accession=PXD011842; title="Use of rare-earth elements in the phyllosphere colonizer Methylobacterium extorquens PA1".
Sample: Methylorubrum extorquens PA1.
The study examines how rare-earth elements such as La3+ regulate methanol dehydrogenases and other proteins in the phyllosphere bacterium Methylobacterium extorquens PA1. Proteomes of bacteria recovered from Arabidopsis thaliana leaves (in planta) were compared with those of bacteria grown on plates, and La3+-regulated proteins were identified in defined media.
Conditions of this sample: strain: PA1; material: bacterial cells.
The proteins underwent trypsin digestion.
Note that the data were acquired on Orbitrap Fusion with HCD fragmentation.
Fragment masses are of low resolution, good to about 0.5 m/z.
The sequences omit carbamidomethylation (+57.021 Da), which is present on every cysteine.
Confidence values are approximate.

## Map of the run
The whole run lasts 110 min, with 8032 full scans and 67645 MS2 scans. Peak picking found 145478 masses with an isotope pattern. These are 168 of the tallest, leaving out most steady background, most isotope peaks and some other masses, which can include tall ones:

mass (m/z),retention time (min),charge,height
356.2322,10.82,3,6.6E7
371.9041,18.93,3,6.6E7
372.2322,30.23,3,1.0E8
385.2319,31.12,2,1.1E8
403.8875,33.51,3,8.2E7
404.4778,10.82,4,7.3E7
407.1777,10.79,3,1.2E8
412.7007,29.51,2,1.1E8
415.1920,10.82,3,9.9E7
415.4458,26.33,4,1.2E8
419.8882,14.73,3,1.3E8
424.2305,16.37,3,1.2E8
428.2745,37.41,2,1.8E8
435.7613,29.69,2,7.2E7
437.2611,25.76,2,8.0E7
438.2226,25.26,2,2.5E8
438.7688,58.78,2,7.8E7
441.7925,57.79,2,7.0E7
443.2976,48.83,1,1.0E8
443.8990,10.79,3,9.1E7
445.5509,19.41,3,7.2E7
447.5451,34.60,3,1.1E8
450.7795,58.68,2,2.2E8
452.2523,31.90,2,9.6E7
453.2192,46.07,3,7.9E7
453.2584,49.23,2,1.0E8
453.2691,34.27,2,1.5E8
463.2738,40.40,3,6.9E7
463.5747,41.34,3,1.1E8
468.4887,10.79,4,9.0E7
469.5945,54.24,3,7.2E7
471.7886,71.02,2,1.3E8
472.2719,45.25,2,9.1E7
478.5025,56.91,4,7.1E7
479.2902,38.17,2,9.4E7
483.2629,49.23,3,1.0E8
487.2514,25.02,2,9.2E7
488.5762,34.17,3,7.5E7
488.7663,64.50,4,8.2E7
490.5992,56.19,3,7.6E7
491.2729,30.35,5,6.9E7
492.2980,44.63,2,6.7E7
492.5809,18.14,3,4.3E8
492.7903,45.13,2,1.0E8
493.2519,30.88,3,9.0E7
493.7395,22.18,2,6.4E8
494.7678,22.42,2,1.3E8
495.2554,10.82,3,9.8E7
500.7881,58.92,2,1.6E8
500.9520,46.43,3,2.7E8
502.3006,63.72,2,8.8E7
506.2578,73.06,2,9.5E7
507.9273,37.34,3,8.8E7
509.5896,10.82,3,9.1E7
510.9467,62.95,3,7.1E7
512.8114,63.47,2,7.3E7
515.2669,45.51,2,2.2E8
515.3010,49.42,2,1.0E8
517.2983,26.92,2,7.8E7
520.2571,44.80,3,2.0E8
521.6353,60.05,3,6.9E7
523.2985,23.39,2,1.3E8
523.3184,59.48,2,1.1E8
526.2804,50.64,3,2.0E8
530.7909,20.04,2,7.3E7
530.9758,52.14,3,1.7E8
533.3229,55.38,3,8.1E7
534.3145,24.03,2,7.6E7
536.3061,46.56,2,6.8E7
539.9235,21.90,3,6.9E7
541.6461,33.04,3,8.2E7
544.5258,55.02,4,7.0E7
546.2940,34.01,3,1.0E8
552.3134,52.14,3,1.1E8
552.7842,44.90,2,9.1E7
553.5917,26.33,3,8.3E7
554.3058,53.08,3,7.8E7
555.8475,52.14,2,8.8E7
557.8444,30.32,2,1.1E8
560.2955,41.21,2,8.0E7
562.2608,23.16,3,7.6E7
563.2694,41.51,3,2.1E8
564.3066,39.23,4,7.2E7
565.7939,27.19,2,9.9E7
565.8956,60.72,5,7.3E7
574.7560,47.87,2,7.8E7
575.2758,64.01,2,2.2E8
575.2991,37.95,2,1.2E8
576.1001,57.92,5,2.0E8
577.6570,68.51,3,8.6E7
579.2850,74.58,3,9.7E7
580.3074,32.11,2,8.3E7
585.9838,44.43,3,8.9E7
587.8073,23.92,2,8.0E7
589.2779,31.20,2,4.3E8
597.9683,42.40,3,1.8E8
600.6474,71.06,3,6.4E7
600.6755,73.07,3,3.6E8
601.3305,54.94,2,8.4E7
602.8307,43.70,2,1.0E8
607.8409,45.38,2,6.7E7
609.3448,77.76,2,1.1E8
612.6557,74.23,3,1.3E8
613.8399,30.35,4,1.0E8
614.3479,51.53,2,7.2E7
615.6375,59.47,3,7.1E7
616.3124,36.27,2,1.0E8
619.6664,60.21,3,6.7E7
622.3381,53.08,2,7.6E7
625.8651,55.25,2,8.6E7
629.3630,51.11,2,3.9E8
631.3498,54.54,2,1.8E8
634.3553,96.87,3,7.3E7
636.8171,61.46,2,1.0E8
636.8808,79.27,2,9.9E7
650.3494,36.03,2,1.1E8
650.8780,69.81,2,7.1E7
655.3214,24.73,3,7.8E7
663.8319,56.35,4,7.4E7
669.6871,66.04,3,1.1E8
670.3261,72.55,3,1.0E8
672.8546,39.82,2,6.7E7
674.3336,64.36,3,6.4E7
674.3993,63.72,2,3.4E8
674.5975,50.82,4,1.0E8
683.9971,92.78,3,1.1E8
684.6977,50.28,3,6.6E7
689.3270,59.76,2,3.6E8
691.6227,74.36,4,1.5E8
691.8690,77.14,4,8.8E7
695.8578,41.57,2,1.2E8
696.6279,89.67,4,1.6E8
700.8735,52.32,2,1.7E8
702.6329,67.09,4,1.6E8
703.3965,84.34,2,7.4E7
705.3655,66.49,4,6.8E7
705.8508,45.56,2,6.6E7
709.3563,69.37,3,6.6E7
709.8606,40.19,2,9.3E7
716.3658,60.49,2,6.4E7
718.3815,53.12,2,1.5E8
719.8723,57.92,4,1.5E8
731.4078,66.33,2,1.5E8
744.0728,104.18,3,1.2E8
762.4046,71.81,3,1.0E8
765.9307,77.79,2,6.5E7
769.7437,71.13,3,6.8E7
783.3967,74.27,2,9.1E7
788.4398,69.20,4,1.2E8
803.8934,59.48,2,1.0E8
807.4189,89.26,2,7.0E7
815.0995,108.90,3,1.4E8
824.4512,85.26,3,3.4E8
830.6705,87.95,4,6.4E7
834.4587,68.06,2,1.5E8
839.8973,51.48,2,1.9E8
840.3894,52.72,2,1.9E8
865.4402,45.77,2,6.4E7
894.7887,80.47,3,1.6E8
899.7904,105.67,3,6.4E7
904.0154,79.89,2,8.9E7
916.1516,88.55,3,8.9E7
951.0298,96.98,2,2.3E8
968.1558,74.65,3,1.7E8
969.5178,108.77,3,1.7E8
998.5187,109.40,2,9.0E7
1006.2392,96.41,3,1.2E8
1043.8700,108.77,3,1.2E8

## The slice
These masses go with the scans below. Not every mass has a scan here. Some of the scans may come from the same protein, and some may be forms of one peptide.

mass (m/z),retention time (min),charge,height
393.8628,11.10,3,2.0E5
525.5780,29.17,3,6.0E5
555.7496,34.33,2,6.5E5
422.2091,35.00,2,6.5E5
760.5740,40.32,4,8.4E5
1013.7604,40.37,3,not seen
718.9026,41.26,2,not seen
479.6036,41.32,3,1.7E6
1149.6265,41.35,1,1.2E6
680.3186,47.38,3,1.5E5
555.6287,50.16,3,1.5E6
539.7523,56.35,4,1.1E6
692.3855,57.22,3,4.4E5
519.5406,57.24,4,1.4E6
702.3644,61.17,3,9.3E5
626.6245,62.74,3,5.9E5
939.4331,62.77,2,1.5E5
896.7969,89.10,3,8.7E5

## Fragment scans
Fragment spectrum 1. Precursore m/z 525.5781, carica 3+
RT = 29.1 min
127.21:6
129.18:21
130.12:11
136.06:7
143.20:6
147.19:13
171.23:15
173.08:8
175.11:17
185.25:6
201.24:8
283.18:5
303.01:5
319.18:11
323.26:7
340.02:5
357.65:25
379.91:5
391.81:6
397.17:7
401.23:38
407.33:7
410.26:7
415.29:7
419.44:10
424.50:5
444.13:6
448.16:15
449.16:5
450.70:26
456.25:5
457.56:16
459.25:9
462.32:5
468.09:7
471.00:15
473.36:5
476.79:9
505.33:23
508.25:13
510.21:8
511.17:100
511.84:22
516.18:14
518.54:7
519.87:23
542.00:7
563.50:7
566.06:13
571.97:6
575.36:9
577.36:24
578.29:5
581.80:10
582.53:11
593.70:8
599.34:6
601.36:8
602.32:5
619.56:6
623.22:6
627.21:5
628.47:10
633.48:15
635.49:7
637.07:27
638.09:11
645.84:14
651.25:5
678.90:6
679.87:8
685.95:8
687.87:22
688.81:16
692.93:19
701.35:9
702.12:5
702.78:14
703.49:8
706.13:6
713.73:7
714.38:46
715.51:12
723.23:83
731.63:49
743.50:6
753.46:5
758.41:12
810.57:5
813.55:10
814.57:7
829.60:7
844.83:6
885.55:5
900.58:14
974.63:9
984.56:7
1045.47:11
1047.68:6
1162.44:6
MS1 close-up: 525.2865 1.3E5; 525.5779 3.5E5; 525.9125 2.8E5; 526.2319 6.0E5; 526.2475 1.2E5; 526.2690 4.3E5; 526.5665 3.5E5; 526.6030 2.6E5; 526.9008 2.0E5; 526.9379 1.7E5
Annotated peaks:
  175.11 y(1)
  319.18 y(3)
  448.16 y(4)
  577.36 y(5)
  714.38 y(6)
  813.55 y(7)
  407.33 y(7)^2
  900.58 y(8)
  450.70 y(8)^2
  1047.68 y(9)
  1162.44 y(10)
  581.80 y(10)^2
  645.84 y(11)^2
  702.78 y(12)^2
  731.63 y(13)^2
  171.23 b(2)
  511.17 b(5)-17
  519.87 precursor-18^3
  449.16 y(4) M+1
  578.29 y(5) M+1
  715.51 y(6) M+1
Putative IDs: {"IGNQDFSVHEESGR": 0.99}

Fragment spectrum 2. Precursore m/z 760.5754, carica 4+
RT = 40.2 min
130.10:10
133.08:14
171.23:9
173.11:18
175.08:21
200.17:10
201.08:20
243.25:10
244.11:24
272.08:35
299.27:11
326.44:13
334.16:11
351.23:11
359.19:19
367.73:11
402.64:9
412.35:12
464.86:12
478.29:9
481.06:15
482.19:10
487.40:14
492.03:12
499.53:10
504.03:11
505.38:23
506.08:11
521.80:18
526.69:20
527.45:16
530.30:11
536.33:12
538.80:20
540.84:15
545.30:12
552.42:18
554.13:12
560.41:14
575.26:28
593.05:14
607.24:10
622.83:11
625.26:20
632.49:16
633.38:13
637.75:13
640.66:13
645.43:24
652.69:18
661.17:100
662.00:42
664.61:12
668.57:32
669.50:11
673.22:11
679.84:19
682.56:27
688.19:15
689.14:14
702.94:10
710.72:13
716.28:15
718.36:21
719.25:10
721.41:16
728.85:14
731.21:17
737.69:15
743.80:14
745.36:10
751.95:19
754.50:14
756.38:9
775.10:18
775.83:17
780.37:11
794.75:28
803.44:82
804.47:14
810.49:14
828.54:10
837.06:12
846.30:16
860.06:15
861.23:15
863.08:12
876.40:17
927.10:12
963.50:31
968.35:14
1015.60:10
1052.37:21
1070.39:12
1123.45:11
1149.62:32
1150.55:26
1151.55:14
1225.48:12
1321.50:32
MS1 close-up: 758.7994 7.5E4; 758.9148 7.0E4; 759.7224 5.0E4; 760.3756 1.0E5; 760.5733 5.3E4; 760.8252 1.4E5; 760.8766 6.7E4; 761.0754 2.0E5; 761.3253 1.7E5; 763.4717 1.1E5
Annotated peaks:
  175.08 y(1)
  359.19 y(3)
  487.40 y(4)
  716.28 y(6)
  876.40 y(7)
  963.50 y(8)
  1123.45 y(9)
  1321.50 y(11)
  661.17 y(11)^2
  810.49 y(14)^2
  412.35 b(7)^2
  1070.39 b(9)
  710.72 b(13)^2
  803.44 b(15)^2
  860.06 b(16)^2
Putative IDs: {"ACMHHDACSPPVGQGLPTCSCNDQLAR": 0.99}

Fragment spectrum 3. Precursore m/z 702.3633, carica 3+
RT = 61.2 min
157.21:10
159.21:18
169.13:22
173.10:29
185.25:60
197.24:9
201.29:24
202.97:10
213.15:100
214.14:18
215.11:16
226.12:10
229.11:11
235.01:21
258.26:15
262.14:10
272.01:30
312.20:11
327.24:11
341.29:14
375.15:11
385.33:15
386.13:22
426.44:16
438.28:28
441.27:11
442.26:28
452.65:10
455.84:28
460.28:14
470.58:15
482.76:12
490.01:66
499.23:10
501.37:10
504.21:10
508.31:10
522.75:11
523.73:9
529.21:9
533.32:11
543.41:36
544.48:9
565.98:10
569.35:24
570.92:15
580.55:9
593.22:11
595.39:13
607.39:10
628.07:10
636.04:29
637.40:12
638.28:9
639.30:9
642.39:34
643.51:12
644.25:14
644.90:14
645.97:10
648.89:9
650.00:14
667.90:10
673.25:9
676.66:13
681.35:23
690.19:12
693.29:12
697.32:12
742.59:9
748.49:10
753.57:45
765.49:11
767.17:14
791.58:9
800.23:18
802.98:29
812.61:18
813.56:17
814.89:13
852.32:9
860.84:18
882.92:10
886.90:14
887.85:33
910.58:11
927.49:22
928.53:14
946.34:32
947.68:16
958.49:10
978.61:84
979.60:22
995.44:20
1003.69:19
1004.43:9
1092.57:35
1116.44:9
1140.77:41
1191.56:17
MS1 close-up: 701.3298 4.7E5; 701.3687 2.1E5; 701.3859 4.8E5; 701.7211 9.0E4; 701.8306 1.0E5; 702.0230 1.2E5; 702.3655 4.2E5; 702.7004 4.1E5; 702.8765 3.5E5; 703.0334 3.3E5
Annotated peaks:
  442.26 y(4)
  543.41 y(5)
  642.39 y(6)
  812.61 y(8)
  1140.77 y(11)
  570.92 y(11)^2
  753.57 y(14)^2
  802.98 y(15)^2
  910.58 y(17)^2
  946.34 y(18)^2
  1003.69 y(19)^2
  501.37 b(5)
  258.26 a(3)
  544.48 y(5) M+1
  643.51 y(6) M+1
Putative IDs: {"VDATNVIDHPACAVVTPIGR": 0.99}

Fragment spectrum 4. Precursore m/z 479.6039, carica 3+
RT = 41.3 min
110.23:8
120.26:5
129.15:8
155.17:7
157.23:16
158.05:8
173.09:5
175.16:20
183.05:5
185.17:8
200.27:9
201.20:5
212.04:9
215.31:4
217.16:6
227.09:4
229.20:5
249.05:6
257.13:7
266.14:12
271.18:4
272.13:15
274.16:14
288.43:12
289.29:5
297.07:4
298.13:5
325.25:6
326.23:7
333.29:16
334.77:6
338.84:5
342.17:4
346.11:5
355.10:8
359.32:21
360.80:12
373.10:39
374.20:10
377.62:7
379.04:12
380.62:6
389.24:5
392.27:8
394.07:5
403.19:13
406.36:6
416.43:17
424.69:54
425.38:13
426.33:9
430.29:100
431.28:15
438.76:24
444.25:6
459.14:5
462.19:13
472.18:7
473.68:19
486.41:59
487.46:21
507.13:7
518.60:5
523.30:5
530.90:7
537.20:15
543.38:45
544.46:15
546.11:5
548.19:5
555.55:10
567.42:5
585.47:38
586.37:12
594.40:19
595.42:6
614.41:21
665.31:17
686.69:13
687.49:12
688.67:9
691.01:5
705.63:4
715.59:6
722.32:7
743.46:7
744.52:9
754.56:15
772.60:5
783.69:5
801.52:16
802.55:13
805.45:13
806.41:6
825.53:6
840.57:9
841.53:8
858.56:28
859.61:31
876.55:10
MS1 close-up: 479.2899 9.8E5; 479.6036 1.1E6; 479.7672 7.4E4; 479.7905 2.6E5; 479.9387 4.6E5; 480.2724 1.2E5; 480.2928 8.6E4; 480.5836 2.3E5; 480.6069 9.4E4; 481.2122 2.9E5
Annotated peaks:
  175.16 y(1)
  359.32 y(3)
  430.29 y(4)
  543.38 y(5)
  614.41 y(6)
  715.59 y(7)
  772.60 y(8)
  266.14 b(2)
  594.40 b(5)
  665.31 b(6)
  333.29 b(6)^2
  722.32 b(7)
  271.18 y(2)-17
  805.45 b(8)-18
  403.19 b(8)-18^2
  438.76 b(9)-18^2
  473.68 precursor-18^3
  431.28 y(4) M+1
  544.46 y(5) M+1
  595.42 b(5) M+1
Putative IDs: {"HQLTNAGTAIAALR": 0.99}

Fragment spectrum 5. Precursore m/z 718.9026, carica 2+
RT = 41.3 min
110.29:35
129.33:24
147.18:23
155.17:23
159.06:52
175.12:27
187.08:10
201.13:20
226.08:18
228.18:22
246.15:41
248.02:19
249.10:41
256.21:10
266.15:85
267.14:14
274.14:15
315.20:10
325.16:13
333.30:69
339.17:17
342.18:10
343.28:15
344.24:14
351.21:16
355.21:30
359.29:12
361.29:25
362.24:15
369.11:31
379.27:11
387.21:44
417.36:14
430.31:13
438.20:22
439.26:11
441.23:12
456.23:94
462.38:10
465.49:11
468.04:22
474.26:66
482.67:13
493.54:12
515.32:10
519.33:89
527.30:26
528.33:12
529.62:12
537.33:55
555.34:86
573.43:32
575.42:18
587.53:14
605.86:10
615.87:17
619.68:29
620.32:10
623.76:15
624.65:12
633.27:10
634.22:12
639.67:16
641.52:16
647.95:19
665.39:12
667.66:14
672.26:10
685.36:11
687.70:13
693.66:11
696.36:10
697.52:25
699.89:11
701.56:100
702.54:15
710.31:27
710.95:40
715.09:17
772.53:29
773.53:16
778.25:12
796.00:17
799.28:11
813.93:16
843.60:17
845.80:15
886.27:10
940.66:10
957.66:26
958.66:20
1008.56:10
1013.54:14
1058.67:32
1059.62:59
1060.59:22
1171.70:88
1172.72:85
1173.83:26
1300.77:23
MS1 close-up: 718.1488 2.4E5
Same neutral mass as scan 4, at another charge and at about the same time. Shared peaks include that scan's b(2), b(6), y(1), y(3), y(4) and y(8).
Annotated peaks:
  175.12 y(1)
  359.29 y(3)
  430.31 y(4)
  772.53 y(8)
  387.21 y(8)^2
  843.60 y(9)
  957.66 y(10)
  1058.67 y(11)
  1171.70 y(12)
  266.15 b(2)
  379.27 b(3)
  665.39 b(6)
  249.10 b(2)-17
  361.29 b(3)-18
  351.21 a(3)
  773.53 y(8) M+1
  958.66 y(10) M+1
Putative IDs: {"HQLTNAGTAIAALR": 0.99}

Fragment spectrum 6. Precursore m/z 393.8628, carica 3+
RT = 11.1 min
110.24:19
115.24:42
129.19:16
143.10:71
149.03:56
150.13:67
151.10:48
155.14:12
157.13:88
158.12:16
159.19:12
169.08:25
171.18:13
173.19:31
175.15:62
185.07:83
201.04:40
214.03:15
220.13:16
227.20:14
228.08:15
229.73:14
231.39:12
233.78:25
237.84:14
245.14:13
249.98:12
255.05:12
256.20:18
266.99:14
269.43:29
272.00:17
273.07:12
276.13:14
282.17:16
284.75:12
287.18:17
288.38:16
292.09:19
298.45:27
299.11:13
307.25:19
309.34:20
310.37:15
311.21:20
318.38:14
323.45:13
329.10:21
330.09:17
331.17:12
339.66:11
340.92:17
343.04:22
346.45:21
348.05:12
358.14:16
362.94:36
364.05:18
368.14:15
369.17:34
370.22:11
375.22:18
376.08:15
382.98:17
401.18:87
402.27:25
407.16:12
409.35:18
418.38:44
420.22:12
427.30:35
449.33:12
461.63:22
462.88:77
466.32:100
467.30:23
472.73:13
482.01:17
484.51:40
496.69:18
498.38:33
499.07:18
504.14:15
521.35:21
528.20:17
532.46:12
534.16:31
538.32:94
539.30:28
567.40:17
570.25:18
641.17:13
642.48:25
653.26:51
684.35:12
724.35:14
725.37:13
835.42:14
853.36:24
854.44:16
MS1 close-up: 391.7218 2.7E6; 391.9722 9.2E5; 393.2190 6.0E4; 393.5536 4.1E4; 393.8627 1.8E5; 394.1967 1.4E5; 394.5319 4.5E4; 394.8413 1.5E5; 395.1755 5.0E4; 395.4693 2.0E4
Annotated peaks:
  175.15 y(1)
  401.18 y(3)
  201.04 y(3)^2
  538.32 y(4)
  653.26 y(5)
  724.35 y(6)
  362.94 y(6)^2
  853.36 y(7)
  427.30 y(7)^2
  462.88 y(8)^2
  498.38 y(9)^2
  534.16 y(10)^2
  185.07 b(2)
  256.20 b(3)
  157.13 a(2) or y(1)-18
  402.27 y(3) M+1
  539.30 y(4) M+1
  854.44 y(7) M+1
Putative IDs: {"LAAAEADHPER": 0.99}

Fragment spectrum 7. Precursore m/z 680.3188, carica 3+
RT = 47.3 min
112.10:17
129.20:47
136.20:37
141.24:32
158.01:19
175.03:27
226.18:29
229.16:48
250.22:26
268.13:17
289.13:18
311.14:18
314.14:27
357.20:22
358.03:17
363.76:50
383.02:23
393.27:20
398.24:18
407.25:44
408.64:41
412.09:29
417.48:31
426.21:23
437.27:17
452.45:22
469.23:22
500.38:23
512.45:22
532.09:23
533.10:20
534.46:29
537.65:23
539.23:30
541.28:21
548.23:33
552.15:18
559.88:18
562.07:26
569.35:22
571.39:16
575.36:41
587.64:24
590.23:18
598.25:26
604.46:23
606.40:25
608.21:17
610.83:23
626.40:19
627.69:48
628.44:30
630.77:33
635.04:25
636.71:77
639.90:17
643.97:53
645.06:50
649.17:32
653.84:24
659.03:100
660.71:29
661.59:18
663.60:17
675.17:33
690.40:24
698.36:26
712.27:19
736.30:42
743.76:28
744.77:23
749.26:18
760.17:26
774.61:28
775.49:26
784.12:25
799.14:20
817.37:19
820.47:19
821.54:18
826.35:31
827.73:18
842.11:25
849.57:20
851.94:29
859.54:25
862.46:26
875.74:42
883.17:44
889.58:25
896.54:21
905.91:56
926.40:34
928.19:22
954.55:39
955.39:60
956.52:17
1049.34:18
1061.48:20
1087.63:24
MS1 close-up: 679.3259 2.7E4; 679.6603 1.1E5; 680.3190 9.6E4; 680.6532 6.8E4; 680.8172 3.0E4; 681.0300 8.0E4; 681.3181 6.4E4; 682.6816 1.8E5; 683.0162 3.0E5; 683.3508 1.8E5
Annotated peaks:
  175.03 y(1)
  289.13 y(3)
  363.76 y(7)^2
  955.39 y(10)
  627.69 y(12)^2
  842.11 y(16)^2
  905.91 y(17)^2
  954.55 y(18)^2
  636.71 y(18)^3
  229.16 b(2)
  357.20 b(3)
  393.27 b(7)^2
  875.74 b(16)^2
  956.52 y(10) M+1
Putative IDs: {"MPKDAELWLDGGHNADGGR": 0.99}

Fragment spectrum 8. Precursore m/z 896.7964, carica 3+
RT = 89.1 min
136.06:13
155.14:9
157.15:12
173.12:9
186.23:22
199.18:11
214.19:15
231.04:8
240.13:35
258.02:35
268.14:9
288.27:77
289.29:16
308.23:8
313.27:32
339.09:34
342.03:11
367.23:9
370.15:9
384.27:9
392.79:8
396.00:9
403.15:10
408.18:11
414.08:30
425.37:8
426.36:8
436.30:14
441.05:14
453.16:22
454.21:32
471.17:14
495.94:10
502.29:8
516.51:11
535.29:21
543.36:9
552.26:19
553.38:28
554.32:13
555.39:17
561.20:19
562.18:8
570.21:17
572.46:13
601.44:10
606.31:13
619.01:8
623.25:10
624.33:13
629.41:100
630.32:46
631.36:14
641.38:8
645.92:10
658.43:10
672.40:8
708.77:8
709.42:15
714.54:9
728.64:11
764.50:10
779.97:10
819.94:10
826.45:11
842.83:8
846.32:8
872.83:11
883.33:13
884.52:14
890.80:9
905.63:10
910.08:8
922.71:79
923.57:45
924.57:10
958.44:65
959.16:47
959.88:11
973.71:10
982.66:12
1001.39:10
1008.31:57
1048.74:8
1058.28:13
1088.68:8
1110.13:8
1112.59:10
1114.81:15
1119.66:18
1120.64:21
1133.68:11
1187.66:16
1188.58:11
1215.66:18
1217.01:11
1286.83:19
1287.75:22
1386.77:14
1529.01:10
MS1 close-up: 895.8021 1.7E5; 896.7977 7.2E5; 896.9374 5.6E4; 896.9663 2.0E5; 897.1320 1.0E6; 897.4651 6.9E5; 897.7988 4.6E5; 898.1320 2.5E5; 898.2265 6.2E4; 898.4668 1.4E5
Annotated peaks: no assignments
Putative IDs: no reliable match

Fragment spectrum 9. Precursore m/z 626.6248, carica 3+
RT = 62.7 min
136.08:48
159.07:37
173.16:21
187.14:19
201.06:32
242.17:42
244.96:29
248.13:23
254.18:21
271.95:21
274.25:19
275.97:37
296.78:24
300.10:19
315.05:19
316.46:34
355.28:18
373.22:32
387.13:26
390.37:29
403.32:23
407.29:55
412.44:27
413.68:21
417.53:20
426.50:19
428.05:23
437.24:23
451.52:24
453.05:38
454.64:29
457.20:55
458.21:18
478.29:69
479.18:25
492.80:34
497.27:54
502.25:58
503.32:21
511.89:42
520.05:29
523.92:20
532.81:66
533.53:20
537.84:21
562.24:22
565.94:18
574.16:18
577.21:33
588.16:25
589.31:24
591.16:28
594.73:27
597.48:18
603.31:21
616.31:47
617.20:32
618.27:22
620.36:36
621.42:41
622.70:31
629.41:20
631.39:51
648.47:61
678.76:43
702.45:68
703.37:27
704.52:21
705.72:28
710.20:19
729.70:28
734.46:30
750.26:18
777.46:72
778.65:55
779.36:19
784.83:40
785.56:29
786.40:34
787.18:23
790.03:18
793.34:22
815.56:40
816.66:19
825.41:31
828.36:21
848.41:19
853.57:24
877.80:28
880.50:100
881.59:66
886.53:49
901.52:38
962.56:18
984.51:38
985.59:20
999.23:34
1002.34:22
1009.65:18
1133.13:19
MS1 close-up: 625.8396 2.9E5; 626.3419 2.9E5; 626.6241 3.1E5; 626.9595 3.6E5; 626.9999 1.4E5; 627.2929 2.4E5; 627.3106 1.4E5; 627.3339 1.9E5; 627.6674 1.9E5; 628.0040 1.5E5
Annotated peaks:
  407.29 y(3)
  478.29 y(4)
  648.47 y(6)
  777.46 y(7)
  616.31 b(5)
  786.40 b(7)
  901.52 b(8)
  451.52 b(8)^2
  136.08 Y immonium
  479.18 y(4) M+1
Putative IDs: {"DHAEYLGDTVEAVAMEK": 0.99}

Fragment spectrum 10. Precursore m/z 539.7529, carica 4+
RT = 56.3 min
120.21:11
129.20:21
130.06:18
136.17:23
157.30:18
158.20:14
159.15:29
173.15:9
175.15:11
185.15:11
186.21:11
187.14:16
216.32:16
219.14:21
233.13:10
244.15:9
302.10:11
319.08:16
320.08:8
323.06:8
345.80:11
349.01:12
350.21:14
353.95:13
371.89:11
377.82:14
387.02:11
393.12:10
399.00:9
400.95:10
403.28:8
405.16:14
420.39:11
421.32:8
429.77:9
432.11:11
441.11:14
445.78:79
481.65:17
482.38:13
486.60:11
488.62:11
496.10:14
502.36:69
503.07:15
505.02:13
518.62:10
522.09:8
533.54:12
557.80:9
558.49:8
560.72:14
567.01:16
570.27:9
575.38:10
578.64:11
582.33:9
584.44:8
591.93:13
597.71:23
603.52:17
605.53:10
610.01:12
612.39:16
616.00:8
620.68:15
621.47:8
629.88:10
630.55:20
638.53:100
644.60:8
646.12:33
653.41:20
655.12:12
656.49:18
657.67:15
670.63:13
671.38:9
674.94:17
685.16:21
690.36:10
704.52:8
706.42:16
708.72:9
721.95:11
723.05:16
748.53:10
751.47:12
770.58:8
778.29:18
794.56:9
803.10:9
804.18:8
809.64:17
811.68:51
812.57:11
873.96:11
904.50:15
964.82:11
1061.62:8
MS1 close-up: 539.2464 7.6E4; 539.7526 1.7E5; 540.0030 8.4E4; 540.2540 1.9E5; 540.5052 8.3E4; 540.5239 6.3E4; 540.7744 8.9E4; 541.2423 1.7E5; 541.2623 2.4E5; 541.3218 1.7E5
Annotated peaks: no assignments
Putative IDs: unknown

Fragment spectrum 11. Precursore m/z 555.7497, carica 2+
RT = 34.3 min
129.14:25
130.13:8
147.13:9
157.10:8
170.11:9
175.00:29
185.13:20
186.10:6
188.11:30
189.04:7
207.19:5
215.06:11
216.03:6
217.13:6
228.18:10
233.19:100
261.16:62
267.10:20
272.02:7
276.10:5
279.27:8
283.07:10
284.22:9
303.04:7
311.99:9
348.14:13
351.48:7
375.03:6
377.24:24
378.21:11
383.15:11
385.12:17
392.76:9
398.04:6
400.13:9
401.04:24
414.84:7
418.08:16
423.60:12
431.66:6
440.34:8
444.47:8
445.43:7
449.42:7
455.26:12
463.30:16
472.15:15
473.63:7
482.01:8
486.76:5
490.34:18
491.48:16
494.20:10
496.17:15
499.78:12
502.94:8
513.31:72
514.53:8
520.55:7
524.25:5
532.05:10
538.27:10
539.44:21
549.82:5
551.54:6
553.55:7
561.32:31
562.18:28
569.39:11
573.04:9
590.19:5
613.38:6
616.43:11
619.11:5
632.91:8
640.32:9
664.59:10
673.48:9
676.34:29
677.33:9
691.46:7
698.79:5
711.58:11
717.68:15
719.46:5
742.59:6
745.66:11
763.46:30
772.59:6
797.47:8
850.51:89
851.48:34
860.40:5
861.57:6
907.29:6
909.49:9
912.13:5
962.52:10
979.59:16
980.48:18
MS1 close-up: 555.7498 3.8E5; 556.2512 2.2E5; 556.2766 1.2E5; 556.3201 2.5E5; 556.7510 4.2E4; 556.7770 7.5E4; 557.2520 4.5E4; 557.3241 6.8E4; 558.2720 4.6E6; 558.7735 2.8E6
Annotated peaks:
  377.24 y(3)
  490.34 y(4)
  561.32 y(5)
  676.34 y(6)
  763.46 y(7)
  850.51 y(8)
  979.59 y(9)
  261.16 b(2)
  348.14 b(3)
  228.18 y(2)-18
  962.52 y(9)-17
  233.19 a(2)
  677.33 y(6) M+1
  851.48 y(8) M+1
Putative IDs: {"MESSDALMAR": 0.99}

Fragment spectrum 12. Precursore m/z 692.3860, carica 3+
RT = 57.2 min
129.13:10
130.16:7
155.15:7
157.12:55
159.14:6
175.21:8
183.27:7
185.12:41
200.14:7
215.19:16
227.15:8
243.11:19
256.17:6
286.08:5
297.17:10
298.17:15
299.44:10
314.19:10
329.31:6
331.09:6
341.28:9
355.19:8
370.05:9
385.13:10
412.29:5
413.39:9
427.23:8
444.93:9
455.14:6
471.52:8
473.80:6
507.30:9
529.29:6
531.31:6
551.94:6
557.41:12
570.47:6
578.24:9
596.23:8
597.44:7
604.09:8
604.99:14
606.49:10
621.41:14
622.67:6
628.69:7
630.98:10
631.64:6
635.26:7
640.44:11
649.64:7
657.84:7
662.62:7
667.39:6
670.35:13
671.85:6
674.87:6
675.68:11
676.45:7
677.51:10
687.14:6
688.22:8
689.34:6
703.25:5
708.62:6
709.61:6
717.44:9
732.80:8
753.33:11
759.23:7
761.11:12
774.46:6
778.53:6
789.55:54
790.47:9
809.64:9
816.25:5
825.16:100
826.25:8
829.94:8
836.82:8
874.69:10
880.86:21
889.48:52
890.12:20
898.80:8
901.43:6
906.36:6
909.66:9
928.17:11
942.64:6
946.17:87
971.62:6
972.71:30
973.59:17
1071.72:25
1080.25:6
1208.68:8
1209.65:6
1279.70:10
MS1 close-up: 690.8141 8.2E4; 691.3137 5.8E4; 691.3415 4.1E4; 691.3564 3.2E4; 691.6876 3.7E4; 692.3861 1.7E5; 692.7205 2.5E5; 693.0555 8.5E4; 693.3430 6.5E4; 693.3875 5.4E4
Annotated peaks:
  175.21 y(1)
  621.41 y(5)
  708.62 y(6)
  809.64 y(7)
  972.71 y(8)
  1071.72 y(9)
  1208.68 y(10)
  604.99 y(10)^2
  1279.70 y(11)
  640.44 y(11)^2
  761.11 y(14)^2
  789.55 y(15)^2
  825.16 y(16)^2
  889.48 y(17)^2
  946.17 y(18)^2
  185.12 b(2)
  298.17 b(3)
  427.23 b(4)
  901.43 b(18)^2
  256.17 y(2)-18
  507.30 y(4)-17
  778.53 b(9)-18
  157.12 a(2) or y(1)-18
  675.68 b(14)-18^2 or y(12)^2
  973.59 y(8) M+1
  1209.65 y(10) M+1
Putative IDs: {"AILEAGGLAAHVYTSPHLVR": 0.99}

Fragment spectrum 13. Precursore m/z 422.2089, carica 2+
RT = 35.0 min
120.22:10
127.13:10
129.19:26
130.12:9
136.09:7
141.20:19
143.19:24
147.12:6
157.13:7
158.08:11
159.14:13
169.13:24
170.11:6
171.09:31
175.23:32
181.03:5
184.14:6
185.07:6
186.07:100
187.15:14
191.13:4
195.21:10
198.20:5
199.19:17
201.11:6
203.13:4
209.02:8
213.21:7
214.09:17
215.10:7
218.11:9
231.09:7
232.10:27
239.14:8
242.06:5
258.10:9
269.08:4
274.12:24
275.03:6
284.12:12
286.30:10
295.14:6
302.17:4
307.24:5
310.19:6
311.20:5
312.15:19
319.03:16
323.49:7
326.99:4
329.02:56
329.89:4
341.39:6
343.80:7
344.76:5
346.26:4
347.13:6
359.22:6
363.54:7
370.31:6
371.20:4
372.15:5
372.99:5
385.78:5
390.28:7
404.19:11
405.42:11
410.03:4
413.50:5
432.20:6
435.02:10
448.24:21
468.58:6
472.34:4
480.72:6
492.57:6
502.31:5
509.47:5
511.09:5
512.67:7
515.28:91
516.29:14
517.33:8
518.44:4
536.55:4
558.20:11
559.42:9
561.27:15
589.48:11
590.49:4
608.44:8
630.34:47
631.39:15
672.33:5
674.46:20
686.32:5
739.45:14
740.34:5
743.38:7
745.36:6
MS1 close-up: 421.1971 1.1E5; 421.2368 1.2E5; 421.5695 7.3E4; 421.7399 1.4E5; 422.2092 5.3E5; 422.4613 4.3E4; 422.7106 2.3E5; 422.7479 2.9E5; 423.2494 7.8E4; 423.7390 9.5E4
Annotated peaks:
  175.23 y(1)
  232.10 y(2)
  515.28 y(4)
  258.10 y(4)^2
  630.34 y(5)
  214.09 b(2)
  158.08 y(1)-17
  186.07 a(2)
  312.15 b(3)-17 or y(3)-17
  329.02 b(3) or y(3)
  159.14 W immonium
  516.29 y(4) M+1
  631.39 y(5) M+1
Putative IDs: {"NVDWPGR": 0.98}

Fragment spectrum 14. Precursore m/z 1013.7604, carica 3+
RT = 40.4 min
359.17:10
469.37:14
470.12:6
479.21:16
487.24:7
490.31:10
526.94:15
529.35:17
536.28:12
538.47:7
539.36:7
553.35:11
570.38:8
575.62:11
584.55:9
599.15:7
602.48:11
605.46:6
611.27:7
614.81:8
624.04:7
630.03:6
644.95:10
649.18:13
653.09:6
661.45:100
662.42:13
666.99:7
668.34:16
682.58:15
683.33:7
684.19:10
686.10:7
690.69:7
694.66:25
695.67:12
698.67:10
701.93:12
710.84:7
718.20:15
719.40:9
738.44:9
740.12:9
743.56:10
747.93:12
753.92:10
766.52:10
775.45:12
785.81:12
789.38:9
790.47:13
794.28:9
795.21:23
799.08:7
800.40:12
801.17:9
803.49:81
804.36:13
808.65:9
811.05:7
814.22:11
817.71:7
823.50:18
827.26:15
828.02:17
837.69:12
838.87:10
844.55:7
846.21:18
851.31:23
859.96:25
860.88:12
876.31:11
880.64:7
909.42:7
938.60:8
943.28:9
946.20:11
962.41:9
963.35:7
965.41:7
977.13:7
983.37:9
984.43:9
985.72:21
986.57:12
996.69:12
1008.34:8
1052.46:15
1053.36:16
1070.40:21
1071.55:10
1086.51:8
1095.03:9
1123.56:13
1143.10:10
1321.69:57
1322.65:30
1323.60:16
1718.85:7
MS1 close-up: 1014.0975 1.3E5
Same neutral mass as scan 2, at another charge and at about the same time. Recurring here: that scan's b(13)^2, b(15)^2, b(16)^2, y(4), y(7), y(9), y(11) and y(11)^2.
Annotated peaks:
  487.24 y(4)
  602.48 y(5)
  876.31 y(7)
  1123.56 y(9)
  1321.69 y(11)
  661.45 y(11)^2
  718.20 y(12)^2
  985.72 y(18)^2
  823.50 b(7)
  983.37 b(8)
  1070.40 b(9)
  682.58 b(12)^2
  710.84 b(13)^2
  803.49 b(15)^2
  1718.85 b(16)
  859.96 b(16)^2
  469.37 y(4)-18
  965.41 b(8)-18
  1052.46 b(9)-18
  701.93 b(13)-18^2
  359.17 y(3) or y(6)^2
  584.55 b(10)^2 or y(5)-18
  1071.55 b(9) M+1
  1322.65 y(11) M+1
Putative IDs: {"ACMHHDACSPPVGQGLPTCSCNDQLAR": 0.99}

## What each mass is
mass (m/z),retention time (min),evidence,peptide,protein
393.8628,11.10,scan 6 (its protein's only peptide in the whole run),LAAAEADHPER,Acyl-CoA/acyl-ACP dehydrogenase (A0AAX3WEM1) (rests on one peptide)
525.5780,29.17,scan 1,IGNQDFSVHEESGR,tetrahydrofolate synthase (A0A1S1P3F1)
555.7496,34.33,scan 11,MESSDALMAR,tetrahydrofolate synthase (A0A1S1P3F1)
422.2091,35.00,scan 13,NVDWPGR,tetrahydrofolate synthase (A0A1S1P3F1)
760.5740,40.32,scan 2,ACMHHDACSPPVGQGLPTCSCNDQLAR,Phospholipase A2 domain-containing protein (A0AAX3WH58)
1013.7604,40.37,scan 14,ACMHHDACSPPVGQGLPTCSCNDQLAR,Phospholipase A2 domain-containing protein (A0AAX3WH58)
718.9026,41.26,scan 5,HQLTNAGTAIAALR,tetrahydrofolate synthase (A0A1S1P3F1)
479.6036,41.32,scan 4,HQLTNAGTAIAALR,tetrahydrofolate synthase (A0A1S1P3F1)
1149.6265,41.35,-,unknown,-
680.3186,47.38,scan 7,MPKDAELWLDGGHNADGGR,tetrahydrofolate synthase (A0A1S1P3F1)
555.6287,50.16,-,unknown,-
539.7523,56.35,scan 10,unknown,-
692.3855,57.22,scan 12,AILEAGGLAAHVYTSPHLVR,tetrahydrofolate synthase (A0A1S1P3F1)
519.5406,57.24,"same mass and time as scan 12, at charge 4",AILEAGGLAAHVYTSPHLVR,tetrahydrofolate synthase (A0A1S1P3F1)
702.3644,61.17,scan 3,VDATNVIDHPACAVVTPIGR,tetrahydrofolate synthase (A0A1S1P3F1)
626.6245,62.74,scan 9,DHAEYLGDTVEAVAMEK,tetrahydrofolate synthase (A0A1S1P3F1)
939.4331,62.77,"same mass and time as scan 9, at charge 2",DHAEYLGDTVEAVAMEK,tetrahydrofolate synthase (A0A1S1P3F1)
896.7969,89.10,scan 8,unknown,-

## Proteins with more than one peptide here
- Scans 1, 3, 4, 5, 7, 9, 11, 12 and 13: 8 peptides of tetrahydrofolate synthase (BK022_18030, A0A1S1P3F1, Methylorubrum extorquens). These scans cover residues 1-10, 61-80, 149-185, 223-236, 257-270, 288-294 and 307-325 of its 441 residues.